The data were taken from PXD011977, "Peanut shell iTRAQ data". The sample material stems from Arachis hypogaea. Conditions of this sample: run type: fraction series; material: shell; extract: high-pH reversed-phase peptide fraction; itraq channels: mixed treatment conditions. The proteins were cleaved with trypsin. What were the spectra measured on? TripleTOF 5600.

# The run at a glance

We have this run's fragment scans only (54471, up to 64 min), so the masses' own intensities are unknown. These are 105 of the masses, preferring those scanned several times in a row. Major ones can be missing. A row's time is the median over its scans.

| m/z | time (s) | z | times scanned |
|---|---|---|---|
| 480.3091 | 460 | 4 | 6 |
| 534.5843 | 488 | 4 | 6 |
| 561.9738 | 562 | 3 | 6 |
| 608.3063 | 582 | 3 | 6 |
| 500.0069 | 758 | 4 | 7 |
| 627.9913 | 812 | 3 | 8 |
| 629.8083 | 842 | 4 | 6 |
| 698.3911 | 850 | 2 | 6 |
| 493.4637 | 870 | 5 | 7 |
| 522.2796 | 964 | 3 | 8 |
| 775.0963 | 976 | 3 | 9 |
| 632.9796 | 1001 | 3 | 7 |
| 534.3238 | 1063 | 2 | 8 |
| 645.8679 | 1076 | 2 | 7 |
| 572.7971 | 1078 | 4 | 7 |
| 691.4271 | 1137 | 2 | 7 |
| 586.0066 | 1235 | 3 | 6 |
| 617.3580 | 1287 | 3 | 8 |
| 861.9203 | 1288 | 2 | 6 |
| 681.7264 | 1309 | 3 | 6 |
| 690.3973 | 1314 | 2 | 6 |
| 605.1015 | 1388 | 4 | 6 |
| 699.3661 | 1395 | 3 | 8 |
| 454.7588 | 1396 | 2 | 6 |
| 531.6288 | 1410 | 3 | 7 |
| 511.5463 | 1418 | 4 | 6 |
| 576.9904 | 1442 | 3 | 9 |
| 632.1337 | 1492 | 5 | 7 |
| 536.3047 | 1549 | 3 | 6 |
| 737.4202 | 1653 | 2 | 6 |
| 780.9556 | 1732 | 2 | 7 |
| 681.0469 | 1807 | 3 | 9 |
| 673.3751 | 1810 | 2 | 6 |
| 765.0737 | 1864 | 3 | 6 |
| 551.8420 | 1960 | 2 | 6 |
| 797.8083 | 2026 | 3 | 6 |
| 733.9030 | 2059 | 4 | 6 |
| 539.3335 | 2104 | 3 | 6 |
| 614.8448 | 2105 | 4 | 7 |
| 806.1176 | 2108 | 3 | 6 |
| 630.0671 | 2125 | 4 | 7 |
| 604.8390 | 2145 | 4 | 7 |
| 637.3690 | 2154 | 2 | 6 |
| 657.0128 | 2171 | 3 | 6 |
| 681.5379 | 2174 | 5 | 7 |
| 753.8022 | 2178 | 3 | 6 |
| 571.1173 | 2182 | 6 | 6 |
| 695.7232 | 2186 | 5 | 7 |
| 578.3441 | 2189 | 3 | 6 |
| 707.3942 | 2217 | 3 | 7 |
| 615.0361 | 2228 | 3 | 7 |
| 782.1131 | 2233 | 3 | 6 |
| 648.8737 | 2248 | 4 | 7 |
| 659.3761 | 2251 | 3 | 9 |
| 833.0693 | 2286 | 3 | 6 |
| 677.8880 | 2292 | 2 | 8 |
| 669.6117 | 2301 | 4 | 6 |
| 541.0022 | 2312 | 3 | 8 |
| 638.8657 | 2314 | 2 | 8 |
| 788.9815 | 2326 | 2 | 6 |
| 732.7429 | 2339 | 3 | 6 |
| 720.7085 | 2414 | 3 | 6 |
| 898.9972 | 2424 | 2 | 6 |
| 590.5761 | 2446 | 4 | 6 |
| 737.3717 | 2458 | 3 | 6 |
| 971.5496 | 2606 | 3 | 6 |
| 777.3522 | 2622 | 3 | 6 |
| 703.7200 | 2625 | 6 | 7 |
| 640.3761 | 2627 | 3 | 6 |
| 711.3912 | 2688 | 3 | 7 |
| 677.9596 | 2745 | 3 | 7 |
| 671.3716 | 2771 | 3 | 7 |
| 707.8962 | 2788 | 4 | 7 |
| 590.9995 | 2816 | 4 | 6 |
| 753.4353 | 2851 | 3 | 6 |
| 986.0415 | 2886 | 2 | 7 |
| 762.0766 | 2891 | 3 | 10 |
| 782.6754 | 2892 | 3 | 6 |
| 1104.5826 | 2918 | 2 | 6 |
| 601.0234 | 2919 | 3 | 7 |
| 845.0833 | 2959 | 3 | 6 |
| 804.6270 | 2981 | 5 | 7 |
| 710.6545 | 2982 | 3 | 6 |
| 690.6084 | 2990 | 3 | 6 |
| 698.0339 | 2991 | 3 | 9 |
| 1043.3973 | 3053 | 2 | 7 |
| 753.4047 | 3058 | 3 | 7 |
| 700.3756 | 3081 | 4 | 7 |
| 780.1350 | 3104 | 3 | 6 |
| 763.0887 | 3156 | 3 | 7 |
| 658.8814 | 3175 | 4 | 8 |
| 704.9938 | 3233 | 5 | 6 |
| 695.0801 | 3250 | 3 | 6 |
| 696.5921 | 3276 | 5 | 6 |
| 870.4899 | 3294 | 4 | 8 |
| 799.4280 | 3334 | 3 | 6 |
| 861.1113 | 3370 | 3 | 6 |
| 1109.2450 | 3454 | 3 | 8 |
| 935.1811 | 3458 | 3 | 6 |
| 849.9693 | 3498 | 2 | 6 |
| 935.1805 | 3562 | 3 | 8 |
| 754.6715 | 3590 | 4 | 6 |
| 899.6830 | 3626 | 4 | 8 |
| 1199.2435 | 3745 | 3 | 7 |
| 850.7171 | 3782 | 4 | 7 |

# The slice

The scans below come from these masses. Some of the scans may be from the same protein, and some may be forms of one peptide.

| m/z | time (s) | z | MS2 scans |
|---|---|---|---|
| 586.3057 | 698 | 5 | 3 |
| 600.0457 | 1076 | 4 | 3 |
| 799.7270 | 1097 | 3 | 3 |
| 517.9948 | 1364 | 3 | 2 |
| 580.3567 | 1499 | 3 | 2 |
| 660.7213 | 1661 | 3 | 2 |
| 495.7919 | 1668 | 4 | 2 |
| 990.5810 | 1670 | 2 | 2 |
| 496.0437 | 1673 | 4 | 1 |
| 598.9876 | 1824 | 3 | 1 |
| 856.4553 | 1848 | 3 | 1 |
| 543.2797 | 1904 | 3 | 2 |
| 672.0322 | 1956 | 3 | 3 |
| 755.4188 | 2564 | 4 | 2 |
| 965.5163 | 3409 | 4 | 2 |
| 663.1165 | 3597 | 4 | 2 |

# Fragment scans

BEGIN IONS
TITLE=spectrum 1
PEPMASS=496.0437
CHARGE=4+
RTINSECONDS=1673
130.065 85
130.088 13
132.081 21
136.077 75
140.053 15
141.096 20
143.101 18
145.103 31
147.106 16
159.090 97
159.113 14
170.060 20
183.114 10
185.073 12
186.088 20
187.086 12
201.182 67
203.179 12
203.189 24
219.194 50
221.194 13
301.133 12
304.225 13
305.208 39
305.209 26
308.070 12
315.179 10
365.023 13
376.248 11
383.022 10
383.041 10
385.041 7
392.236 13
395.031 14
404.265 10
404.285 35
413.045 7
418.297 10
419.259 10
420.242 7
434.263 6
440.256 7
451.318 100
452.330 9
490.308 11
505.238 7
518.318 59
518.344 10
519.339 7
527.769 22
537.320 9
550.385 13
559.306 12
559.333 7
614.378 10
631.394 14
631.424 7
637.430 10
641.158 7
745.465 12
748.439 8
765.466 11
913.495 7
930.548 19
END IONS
Annotation: y1 451.32, y2 550.39, y3 637.43, b1 404.29, b2 518.32, b3 631.42, b4 745.47, b6 930.55, y4-H2O 748.44, b3-NH3 614.38, b6-NH3 913.50, imm W 159.09
Potential peptides:
* [+304.2054]-VNINANWVESVK[+304.2054] - 70%
* [+304.2054]-VNINANWVQSVK[+304.2054] with an M+1 precursor - 30%
More than one peptide fits the precursor and some of the fragments.
From: Aminopeptidase (Ahy_A08g038721, A0A445BU74) (or a close relative), if the peptide is right

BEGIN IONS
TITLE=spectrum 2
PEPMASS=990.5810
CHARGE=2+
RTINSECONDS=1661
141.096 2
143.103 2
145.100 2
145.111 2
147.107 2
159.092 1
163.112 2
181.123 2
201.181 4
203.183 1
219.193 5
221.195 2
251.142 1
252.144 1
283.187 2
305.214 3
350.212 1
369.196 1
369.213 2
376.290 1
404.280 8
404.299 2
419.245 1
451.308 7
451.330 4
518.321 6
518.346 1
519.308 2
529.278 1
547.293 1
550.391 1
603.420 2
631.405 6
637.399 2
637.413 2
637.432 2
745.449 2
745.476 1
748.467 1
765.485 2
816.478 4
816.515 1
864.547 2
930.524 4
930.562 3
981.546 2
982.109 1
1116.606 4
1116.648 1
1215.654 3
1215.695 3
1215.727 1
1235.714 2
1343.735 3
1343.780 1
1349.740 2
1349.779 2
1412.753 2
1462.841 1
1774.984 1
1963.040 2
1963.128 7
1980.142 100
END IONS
Annotation: y2 550.39, y3 637.41, y4 765.49, y5 864.55, y8 1235.71, y9 1349.74, y10 1462.84, b1 404.28, b2 518.32, b3 631.41, b4 745.45, b5 816.48, b6 930.52, b7 1116.61, b8 1215.70, b9 1343.74, b10-H2O 1412.75, a1 376.29, a3 603.42, p 1980.14, imm W 159.09, tag ion 305.21
Potential peptides:
* [+304.2054]-VNINANWVQSVK[+304.2054] - 99%
From: Aminopeptidase (Ahy_A08g038721, A0A445BU74)

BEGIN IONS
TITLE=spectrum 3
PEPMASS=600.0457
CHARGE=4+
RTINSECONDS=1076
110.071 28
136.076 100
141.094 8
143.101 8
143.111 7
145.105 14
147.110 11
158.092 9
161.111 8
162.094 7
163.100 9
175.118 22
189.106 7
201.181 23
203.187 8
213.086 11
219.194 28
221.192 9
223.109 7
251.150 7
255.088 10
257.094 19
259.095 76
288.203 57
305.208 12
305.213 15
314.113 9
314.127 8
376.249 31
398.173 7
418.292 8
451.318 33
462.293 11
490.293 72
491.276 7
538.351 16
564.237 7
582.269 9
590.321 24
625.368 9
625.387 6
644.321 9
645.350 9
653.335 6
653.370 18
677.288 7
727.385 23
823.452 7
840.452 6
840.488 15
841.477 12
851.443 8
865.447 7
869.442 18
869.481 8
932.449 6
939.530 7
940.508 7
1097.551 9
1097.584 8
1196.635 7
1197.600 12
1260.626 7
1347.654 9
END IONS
Annotation: y1 175.12, y2 288.20, y5 645.35, y7 869.44, y9 1097.55, y10 1260.63, y11 1347.65, y15+++ 582.27, b1 376.25, b2 490.29, b5 865.45, y1-NH3 158.09, y7-H2O 851.44, a2 462.29, a3 625.37, int. PD 213.09, imm H 110.07, imm Y 136.08, tag ion 305.21
Potential peptides:
* [+304.2054]-ANYPDGQSYEVSHEIDLR - 99%
From: Alpha-methyl-mannoside-specific lectin (Ahy_B09g098980, A0A444XTG3)

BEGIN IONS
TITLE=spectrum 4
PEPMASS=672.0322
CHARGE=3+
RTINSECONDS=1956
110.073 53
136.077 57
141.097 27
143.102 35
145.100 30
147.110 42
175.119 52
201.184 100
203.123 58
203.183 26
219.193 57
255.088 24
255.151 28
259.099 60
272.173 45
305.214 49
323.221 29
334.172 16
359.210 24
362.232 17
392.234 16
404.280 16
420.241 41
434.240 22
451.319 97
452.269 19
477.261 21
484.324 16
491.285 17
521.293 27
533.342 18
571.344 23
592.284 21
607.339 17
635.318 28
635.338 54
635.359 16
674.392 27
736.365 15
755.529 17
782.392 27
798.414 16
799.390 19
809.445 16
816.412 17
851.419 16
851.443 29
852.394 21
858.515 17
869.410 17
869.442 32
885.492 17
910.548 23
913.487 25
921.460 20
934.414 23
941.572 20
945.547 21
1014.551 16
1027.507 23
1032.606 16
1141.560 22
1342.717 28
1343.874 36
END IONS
Annotation: y1 175.12, y2 272.17, y4 484.32, y8 858.52, y9 945.55, b2 521.29, b3 635.34, b5 869.44, y2-NH3 255.15, a3 607.34, tag ion 305.21
Potential peptides:
* [+304.2054]-SENFSLSSSVTSIVPR - 99%
From: Nuclear pore complex protein (Ahy_A09g042844, A0A445BGY9)

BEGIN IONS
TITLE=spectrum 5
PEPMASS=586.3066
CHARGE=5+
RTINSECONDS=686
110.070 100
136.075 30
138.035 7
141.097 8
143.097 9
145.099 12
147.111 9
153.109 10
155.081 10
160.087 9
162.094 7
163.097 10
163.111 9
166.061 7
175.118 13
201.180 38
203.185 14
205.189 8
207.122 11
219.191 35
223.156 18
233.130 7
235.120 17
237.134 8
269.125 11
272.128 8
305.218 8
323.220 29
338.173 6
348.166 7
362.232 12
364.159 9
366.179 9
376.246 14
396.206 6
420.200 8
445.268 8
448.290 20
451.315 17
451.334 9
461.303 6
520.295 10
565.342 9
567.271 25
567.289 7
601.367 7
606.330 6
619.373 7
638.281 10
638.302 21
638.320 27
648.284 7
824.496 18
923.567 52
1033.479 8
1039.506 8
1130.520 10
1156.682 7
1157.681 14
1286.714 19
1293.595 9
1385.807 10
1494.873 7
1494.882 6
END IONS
Annotation: -
Potential peptides: none found

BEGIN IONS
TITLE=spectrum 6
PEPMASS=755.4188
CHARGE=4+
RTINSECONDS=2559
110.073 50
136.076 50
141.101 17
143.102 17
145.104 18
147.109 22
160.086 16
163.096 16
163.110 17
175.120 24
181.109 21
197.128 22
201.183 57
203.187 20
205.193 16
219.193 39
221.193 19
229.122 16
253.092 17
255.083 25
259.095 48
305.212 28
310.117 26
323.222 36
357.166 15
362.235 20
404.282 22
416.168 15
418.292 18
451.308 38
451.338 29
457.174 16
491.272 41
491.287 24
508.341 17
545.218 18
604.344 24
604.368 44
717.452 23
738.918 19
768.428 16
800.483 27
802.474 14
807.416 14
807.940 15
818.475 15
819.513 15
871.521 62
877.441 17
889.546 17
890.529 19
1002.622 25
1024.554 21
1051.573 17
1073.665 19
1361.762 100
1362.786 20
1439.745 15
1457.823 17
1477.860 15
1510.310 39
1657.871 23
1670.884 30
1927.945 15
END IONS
Annotation: y1 175.12, y9 1361.76, y10++ 738.92, y11++ 807.42, y12 1670.88, b1 362.24, b2 491.27, b3 604.37, b4 717.45, b6 889.55, b7 1002.62, b8 1073.67, b13 1657.87, b5-H2O 800.48, b6-H2O 871.52, int. GHD 310.12, imm H 110.07, tag ion 305.21
Potential peptides:
* [+304.2054]-GEILTALAQFGHDPTLEEANK[+304.2054]R - 99%
From: Aminopeptidase (Ahy_A08g038721, A0A445BU74)

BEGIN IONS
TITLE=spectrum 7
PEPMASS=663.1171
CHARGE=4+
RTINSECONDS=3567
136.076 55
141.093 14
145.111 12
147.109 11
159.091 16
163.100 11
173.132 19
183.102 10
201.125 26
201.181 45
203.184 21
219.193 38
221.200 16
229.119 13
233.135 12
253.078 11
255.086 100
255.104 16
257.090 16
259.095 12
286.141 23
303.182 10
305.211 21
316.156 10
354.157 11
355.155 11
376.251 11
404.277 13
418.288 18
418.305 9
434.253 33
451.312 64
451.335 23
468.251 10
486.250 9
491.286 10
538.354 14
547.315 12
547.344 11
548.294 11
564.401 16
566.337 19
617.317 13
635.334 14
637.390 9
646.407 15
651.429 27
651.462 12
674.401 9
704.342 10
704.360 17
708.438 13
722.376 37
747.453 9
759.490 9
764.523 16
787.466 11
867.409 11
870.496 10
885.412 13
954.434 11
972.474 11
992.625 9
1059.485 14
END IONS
Annotation: y1 451.31, y2 564.40, y3 651.43, y4 764.52, y6 992.63, y7++ 547.34, b1 434.25, b2 491.29, b3 548.29, b4 635.33, b5 722.38, b6 885.41, b7 972.47, b8 1059.49, y12-NH3++ 787.47, b4-H2O 617.32, b5-H2O 704.36, b6-H2O 867.41, b7-H2O 954.43, int. LDG 286.14, imm Y 136.08, tag ion 305.21
Potential peptides:
* [+304.2054]-EGGSSYSSLDGLVTDILSLK[+304.2054] - 99%
From: UDP-glycosyltransferase (Ahy_A10g049624, A0A445B7K1)

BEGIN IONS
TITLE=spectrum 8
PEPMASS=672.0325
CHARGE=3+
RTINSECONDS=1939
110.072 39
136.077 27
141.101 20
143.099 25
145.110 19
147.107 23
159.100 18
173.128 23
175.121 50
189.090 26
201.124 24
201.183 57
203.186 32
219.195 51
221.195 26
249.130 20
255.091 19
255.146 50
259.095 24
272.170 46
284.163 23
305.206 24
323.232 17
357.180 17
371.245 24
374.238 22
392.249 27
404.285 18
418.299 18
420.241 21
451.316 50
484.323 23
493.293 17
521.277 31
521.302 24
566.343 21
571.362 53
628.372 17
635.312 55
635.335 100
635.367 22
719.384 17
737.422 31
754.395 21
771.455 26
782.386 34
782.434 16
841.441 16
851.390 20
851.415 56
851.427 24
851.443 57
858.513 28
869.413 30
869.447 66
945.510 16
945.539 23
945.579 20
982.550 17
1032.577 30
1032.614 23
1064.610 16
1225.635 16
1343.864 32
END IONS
The same precursor as scan 4 and at about the same time. Shared peaks include scan 4's b2, b3, b5, y1, y2, y4, y8 and y9.
Annotation: y1 175.12, y2 272.17, y3 371.25, y4 484.32, y5 571.36, y8 858.51, y9 945.54, y10 1032.58, b1 392.25, b2 521.30, b3 635.34, b4 782.39, b5 869.45, y2-NH3 255.15, b5-H2O 851.42, b9-H2O 1225.64, a2 493.29, a5 841.44
Potential peptides:
* [+304.2054]-SENFSLSSSVTSIVPR - 99%
From: Nuclear pore complex protein (Ahy_A09g042844, A0A445BGY9)

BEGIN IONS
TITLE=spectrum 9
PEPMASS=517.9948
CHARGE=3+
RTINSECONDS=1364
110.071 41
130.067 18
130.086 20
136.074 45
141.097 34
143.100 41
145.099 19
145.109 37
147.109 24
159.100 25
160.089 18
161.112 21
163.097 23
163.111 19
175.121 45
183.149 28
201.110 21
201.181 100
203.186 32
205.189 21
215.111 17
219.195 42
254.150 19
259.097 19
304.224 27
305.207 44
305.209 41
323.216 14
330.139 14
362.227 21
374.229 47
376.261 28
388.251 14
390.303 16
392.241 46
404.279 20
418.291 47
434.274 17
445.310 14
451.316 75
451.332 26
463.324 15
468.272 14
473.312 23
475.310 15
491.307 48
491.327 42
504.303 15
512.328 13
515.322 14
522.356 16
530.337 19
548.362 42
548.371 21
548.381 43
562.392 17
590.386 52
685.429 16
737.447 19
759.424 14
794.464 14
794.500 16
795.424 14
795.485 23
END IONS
Annotation: y1 451.32, y2 548.37, b1 392.24, b2 491.31, b3 590.39, b4 737.45, b5 794.46, a2 463.32, a3 562.39, p-NH3+++ 512.33, tag ion 305.21
Potential peptides:
* [+304.2054]-SVVFGPLPK[+304.2054] - 99%
From: Acetate/butyrate--CoA ligase AAE7, peroxisomal (Ahy_B01g055564, A0A445AWH6)

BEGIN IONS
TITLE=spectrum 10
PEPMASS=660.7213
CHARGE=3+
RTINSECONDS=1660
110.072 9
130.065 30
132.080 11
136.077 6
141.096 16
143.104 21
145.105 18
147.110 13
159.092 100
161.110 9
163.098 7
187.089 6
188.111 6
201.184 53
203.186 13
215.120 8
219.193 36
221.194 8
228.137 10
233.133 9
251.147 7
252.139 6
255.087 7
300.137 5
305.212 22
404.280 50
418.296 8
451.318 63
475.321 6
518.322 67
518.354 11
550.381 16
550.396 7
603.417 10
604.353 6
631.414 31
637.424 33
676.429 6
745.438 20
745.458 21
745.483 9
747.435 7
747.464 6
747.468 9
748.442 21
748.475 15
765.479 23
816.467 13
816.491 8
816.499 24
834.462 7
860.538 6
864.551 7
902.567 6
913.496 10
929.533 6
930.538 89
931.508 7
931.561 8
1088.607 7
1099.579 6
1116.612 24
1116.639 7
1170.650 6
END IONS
Same neutral mass as scan 2, in a different charge state and at about the same time. The peaks in common include scan 2's b4, b5, b6, b7, y2, y3, y4 and y5.
Annotation: y1 451.32, y2 550.38, y3 637.42, y4 765.48, y5 864.55, b1 404.28, b2 518.32, b3 631.41, b4 745.46, b5 816.49, b6 930.54, b7 1116.61, y4-H2O 747.47, y4-NH3 748.44, b6-NH3 913.50, b7-NH3 1099.58, a3 603.42, int. NI 228.14, imm W 159.09, tag ion 305.21
Potential peptides:
* [+304.2054]-VNINANWVQSVK[+304.2054] - 99%
From: Aminopeptidase (Ahy_A08g038721, A0A445BU74)

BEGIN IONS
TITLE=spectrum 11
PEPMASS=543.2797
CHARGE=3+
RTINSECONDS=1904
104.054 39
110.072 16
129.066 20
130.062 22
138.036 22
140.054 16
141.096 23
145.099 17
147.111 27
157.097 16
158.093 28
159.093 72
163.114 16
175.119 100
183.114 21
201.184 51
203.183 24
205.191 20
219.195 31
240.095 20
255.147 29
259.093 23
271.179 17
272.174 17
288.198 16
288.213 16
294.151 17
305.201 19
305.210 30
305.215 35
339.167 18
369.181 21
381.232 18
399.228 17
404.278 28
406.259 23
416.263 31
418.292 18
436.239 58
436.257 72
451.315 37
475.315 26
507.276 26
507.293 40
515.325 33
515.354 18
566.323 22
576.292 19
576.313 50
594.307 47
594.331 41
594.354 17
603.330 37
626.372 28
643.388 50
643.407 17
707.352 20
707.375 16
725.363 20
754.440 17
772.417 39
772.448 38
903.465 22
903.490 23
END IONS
Annotation: y1 175.12, y2 288.20, y3 416.26, y4 515.33, y5 643.39, y6 772.42, y7 903.47, b1 436.26, b2 507.29, b3 594.33, b4 725.36, y1-NH3 158.09, y2-NH3 271.18, y3-NH3 399.23, y5-NH3 626.37, b3-H2O 576.31, b4-H2O 707.35, a3 566.32, imm M 104.05, tag ion 305.22
Potential peptides:
* [+304.2054]-MASMMEQVQIR - 99%
From: SAC domain-containing protein (Ahy_B02g058647, A0A445AF00)

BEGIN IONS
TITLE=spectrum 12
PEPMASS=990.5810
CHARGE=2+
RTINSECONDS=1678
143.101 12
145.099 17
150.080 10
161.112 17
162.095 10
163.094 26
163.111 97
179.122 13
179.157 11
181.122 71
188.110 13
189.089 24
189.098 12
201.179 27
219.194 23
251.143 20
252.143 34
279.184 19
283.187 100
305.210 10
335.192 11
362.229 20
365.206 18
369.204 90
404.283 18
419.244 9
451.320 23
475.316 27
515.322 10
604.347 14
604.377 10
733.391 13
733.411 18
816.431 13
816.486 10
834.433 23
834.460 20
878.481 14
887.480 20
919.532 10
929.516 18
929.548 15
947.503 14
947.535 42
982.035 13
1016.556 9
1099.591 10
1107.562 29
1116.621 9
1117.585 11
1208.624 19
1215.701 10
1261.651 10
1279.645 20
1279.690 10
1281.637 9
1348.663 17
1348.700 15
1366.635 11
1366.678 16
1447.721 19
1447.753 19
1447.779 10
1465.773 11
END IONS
The same precursor as scan 2 and at about the same time. Shared peaks include scan 2's b1, b5, b7 and b8.
Annotation: y1 451.32, b1 404.28, b5 816.49, b7 1116.62, b8 1215.70, b7-NH3 1099.59
Potential peptides:
* [+304.2054]-VNINANWVQSVK[+304.2054] - 90%
From: Aminopeptidase (Ahy_A08g038721, A0A445BU74)

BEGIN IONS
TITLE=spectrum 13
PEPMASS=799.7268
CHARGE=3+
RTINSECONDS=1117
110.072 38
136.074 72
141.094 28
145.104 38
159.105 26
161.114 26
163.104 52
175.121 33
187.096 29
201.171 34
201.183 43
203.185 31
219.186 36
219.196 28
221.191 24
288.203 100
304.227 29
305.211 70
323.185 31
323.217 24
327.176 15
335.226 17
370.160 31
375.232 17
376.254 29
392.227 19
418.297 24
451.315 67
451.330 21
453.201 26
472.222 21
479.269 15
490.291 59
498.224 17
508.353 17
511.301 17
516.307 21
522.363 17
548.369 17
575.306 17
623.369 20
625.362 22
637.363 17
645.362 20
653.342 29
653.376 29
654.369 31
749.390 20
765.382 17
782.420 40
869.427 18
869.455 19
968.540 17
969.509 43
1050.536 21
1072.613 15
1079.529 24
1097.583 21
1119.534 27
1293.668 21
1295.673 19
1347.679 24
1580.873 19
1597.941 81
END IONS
Same neutral mass as scan 3, in a different charge state. The peaks in common include that scan's b1, b2, y1, y2, y5, y7 and y11.
Annotation: y1 175.12, y2 288.20, y4 516.31, y5 645.36, y5++ 323.19, y6 782.42, y7 869.46, y8 968.54, y9 1097.58, y11 1347.68, b1 376.25, b2 490.29, b7 1050.54, y6-NH3 765.38, b8-H2O 1119.53, a3 625.36, imm H 110.07, imm Y 136.07
Potential peptides:
* [+304.2054]-ANYPDGQSYEVSHEIDLR - 99%
From: Alpha-methyl-mannoside-specific lectin (Ahy_B09g098980, A0A444XTG3)

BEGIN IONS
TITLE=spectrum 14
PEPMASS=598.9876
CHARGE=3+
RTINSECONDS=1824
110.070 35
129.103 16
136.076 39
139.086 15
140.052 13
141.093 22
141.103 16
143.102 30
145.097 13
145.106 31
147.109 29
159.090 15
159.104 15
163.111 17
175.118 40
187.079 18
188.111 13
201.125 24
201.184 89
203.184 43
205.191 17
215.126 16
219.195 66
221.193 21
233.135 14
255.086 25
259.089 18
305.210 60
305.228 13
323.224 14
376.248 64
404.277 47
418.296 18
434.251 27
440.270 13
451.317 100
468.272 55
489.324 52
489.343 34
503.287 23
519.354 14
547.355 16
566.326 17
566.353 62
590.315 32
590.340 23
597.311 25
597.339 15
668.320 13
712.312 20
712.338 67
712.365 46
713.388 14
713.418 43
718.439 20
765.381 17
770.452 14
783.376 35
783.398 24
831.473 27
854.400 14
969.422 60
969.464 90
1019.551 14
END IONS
Annotation: y1 451.32, y2 566.35, y3 713.42, b1 468.27, b2 597.31, b3 712.34, b4 783.38, b5 854.40, b6 969.46, b4-H2O 765.38, imm Y 136.08, tag ion 305.21
Potential peptides:
* [+304.2054]-YEDAADLFDK[+304.2054] - 99%
From: Alpha-soluble NSF attachment protein (Ahy_A10g050041, A0A445B8H1)

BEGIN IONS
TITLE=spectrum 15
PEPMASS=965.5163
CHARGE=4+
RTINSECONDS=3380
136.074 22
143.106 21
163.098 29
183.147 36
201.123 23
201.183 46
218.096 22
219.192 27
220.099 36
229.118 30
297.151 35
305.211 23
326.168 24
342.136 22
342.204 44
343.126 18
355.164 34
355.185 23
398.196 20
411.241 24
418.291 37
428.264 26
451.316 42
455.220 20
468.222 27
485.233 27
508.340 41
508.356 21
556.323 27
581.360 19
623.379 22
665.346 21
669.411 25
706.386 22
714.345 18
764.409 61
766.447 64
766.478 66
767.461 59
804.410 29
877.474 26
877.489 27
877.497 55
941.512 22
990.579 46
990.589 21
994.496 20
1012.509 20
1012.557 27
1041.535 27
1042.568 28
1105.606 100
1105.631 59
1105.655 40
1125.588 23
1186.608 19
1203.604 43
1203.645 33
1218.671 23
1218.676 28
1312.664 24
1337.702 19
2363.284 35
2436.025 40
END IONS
Annotation: y1 451.32, y2 508.34, y7 1012.51, y8 1125.59, b4 665.35, b5 764.41, b6 877.50, b7 990.58, b8 1105.61, b9 1218.68, y7-H2O 994.50, y24-NH3++ 1312.66, int. LLD 342.20, tag ion 305.21
Potential peptides:
* [+304.2054]-SGTDVLLDLLSVGSPAQSSSSTVDILSSNTN[+0.9840]GK[+304.2054] - 80%
* [+304.2054]-SGTDVLLDLLSVGSPAQSSSSTVDILSSN[+0.9840]TNGK[+304.2054] - 5%
Localization is not certain.
From: AP-1 complex subunit gamma (Ahy_B05g078275, A0A444Z6Q3)

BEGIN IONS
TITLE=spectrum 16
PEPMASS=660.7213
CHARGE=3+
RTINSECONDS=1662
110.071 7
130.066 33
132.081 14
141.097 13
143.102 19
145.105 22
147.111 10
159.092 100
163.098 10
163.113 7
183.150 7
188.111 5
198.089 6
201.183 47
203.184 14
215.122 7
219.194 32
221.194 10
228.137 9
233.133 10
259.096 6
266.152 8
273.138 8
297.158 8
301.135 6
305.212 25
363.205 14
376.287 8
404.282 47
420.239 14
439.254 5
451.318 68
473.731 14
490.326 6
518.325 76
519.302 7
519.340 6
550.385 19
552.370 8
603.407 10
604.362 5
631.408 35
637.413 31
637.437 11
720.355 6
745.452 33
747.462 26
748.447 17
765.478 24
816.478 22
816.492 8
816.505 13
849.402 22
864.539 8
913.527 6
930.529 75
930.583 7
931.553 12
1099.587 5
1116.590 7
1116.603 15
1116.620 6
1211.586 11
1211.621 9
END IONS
Same precursor as scan 10 and at about the same time. The peaks in common include scan 10's b5, b6, b7, y1, y2, y3, y4 and y5.
Annotation: y1 451.32, y2 550.39, y3 637.41, y4 765.48, y5 864.54, b1 404.28, b2 518.33, b3 631.41, b4 745.45, b5 816.49, b6 930.53, b7 1116.60, y4-H2O 747.46, y4-NH3 748.45, b7-NH3 1099.59, a1 376.29, a2 490.33, a3 603.41, imm W 159.09, tag ion 305.21
Potential peptides:
* [+304.2054]-VNINANWVQSVK[+304.2054] - 99%
From: Aminopeptidase (Ahy_A08g038721, A0A445BU74)

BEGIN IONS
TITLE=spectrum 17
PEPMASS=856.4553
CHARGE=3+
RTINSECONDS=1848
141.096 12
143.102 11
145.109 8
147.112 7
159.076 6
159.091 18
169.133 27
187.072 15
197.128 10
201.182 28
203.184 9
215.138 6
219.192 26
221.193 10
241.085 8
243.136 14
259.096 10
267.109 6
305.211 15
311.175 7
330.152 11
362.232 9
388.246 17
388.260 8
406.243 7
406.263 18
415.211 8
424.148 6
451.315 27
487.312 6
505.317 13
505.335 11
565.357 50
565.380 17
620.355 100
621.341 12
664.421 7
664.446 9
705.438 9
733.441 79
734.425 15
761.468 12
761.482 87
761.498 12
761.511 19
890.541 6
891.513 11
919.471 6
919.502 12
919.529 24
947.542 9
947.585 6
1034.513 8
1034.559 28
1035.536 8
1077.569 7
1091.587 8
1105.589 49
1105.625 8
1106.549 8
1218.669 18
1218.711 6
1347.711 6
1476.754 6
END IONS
Annotation: y1 451.32, y2 565.36, y3 664.42, y4 761.48, y5 890.54, y6 947.54, y8 1091.59, b1 406.26, b2 505.34, b3 620.36, b4 733.44, b5 919.53, b6 1034.56, b7 1105.59, b8 1218.67, b9 1347.71, b10 1476.75, b2-H2O 487.31, int. N[+0.9840]A-CO 159.08, int. PV-CO 169.13, int. N[+0.9840]A 187.07, int. PV 197.13, int. LE-CO 215.14, int. LE 243.14, imm W 159.09, tag ion 305.21
Potential peptides:
* [+304.2054]-TVDLWN[+0.9840]ALEEGSGEPVNK[+304.2054] - 99%
From: Aminopeptidase (Ahy_A08g038721, A0A445BU74)

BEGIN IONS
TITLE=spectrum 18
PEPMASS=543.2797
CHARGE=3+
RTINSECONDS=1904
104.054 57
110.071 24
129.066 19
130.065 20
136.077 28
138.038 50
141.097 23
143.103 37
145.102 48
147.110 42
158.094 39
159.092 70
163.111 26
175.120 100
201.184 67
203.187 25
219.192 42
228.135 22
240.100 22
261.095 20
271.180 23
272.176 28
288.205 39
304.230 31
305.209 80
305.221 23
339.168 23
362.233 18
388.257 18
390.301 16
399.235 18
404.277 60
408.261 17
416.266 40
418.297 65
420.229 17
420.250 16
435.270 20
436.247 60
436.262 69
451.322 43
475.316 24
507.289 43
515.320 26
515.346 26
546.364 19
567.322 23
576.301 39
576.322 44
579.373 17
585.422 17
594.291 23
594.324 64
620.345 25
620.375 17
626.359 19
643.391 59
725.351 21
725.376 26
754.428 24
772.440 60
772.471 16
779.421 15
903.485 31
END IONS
The same precursor as scan 11 and at about the same time. Recurring here: scan 11's b3, b4, y1, y2, y3, y4, y5 and y7.
Annotation: y1 175.12, y2 288.21, y3 416.27, y4 515.32, y5 643.39, y6 772.44, y7 903.49, b1 436.25, b2 507.29, b3 594.32, b4 725.35, y1-NH3 158.09, y2-NH3 271.18, y3-NH3 399.24, y5-NH3 626.36, y6-H2O 754.43, b3-H2O 576.32, a1 408.26, imm M 104.05
Potential peptides:
* [+304.2054]-MASMMEQVQIR - 99%
From: SAC domain-containing protein (Ahy_B02g058647, A0A445AF00)

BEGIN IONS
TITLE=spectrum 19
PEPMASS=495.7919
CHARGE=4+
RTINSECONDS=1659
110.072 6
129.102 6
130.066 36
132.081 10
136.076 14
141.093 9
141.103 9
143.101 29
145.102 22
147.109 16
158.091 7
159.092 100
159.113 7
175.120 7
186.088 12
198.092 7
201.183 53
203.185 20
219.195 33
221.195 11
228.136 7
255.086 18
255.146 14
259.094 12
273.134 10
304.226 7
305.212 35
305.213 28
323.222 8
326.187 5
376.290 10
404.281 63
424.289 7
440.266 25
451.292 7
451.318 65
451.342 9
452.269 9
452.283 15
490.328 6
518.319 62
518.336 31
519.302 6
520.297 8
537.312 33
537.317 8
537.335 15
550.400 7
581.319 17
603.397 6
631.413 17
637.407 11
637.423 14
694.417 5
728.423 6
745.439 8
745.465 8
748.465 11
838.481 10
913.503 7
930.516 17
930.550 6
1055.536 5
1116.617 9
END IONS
Same neutral mass as scan 10, in a different charge state and at about the same time. The peaks in common include scan 10's b1, b2, b3, b6, b7, y1 and y3.
Annotation: y1 451.32, y3 637.42, b1 404.28, b2 518.32, b3 631.41, b4 745.44, b6 930.52, b7 1116.62, y4-NH3 748.47, b4-NH3 728.42, b6-NH3 913.50, a1 376.29, a2 490.33, imm W 159.09, tag ion 305.21
Potential peptides:
* [+304.2054]-VNINANWVQSVK[+304.2054] - 99%
From: Aminopeptidase (Ahy_A08g038721, A0A445BU74)

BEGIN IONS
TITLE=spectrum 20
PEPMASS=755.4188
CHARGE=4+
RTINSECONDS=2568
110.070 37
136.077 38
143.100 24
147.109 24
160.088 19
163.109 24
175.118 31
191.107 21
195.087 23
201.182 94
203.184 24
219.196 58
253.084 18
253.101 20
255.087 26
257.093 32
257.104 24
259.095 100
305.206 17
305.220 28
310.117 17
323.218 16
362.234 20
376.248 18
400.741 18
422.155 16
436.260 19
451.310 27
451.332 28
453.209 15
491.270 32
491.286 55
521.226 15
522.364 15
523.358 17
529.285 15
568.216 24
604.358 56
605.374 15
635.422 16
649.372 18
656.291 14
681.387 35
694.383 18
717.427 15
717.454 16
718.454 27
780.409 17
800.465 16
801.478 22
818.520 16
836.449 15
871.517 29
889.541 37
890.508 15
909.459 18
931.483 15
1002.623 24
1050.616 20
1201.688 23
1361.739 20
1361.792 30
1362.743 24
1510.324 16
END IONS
Same precursor as scan 6 and at about the same time. Recurring here: scan 6's b1, b2, b3, b4, b6, b7, y1 and y9.
Annotation: y1 175.12, y9 1361.79, y9++ 681.39, y13++ 909.46, b1 362.23, b2 491.27, b3 604.36, b4 717.45, b6 889.54, b7 1002.62, b9 1201.69, b6-H2O 871.52, imm H 110.07
Potential peptides:
* [+304.2054]-GEILTALAQFGHDPTLEEANK[+304.2054]R - 90%
From: Aminopeptidase (Ahy_A08g038721, A0A445BU74)

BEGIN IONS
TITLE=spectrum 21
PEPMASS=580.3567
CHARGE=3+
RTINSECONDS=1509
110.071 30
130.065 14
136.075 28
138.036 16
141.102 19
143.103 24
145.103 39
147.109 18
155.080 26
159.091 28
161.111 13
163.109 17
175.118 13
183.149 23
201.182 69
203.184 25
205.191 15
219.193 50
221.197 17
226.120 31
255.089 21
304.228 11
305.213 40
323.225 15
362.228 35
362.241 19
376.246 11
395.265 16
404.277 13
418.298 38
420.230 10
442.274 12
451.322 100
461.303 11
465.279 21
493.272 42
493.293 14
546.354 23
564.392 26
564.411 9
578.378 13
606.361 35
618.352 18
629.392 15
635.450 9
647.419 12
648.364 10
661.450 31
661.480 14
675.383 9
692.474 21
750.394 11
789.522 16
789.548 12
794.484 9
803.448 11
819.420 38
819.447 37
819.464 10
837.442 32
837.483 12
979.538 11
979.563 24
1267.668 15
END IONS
Annotation: y1 451.32, y2 564.41, y3 635.45, y4 692.47, y5 789.52, y5++ 395.27, b1 362.23, b2 493.27, b3 606.36, b6 837.44, b4-H2O 675.38, b6-H2O 819.42, a2 465.28, a3 578.38, int. PGA 226.12
Potential peptides:
* [+304.2054]-GMLSGSIPGALK[+304.2054] - 90%
From: Nuclear pore complex protein (Ahy_A09g042844, A0A445BGY9)

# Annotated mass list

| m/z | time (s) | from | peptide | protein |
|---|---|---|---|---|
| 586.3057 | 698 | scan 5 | unknown | - |
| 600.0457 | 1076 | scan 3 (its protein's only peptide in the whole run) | [+304.2054]-ANYPDGQSYEVSHEIDLR | Alpha-methyl-mannoside-specific lectin (A0A444XTG3) (rests on one peptide) |
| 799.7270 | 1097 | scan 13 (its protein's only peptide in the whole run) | [+304.2054]-ANYPDGQSYEVSHEIDLR | Alpha-methyl-mannoside-specific lectin (A0A444XTG3) (rests on one peptide) |
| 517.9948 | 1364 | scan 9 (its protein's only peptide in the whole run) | [+304.2054]-SVVFGPLPK[+304.2054] | Acetate/butyrate--CoA ligase AAE7, peroxisomal (A0A445AWH6) (rests on one peptide) |
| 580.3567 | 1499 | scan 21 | [+304.2054]-GMLSGSIPGALK[+304.2054] | Nuclear pore complex protein (A0A445BGY9) |
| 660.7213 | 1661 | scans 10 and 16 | [+304.2054]-VNINANWVQSVK[+304.2054] | Aminopeptidase (A0A445BU74) |
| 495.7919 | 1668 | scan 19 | [+304.2054]-VNINANWVQSVK[+304.2054] | Aminopeptidase (A0A445BU74) |
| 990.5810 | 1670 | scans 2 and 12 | [+304.2054]-VNINANWVQSVK[+304.2054] | Aminopeptidase (A0A445BU74) |
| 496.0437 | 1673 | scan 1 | [+304.2054]-VNINANWVESVK[+304.2054] (uncertain) | Aminopeptidase (A0A445BU74) (or a close relative), if the peptide is right |
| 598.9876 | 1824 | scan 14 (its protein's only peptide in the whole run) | [+304.2054]-YEDAADLFDK[+304.2054] | Alpha-soluble NSF attachment protein (A0A445B8H1) (rests on one peptide) |
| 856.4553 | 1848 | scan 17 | [+304.2054]-TVDLWN[+0.9840]ALEEGSGEPVNK[+304.2054] | Aminopeptidase (A0A445BU74) |
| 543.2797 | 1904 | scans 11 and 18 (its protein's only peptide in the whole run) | [+304.2054]-MASMMEQVQIR | SAC domain-containing protein (A0A445AF00) (rests on one peptide) |
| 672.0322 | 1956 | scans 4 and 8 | [+304.2054]-SENFSLSSSVTSIVPR | Nuclear pore complex protein (A0A445BGY9) |
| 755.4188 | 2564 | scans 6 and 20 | [+304.2054]-GEILTALAQFGHDPTLEEANK[+304.2054]R | Aminopeptidase (A0A445BU74) |
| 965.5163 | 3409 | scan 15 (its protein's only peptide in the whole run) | [+304.2054]-SGTDVLLDLLSVGSPAQSSSSTVDILSSNTN[+0.9840]GK[+304.2054] (site uncertain) | AP-1 complex subunit gamma (A0A444Z6Q3) (rests on one peptide) |
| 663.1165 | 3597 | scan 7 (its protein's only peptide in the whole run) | [+304.2054]-EGGSSYSSLDGLVTDILSLK[+304.2054] | UDP-glycosyltransferase (A0A445B7K1) (rests on one peptide) |

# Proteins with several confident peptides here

- Scans 2, 6, 10, 12, 16, 17, 19 and 20: 3 peptides of Aminopeptidase (Ahy_A08g038721, A0A445BU74). These scans cover residues 429-446, 663-684 and 879-890 of its 907 residues. Scan 1 may belong here too.
- Scans 4, 8 and 21: 2 peptides of Nuclear pore complex protein (Ahy_A09g042844, A0A445BGY9). These scans cover residues 281-296 and 358-369 of its 1372 residues.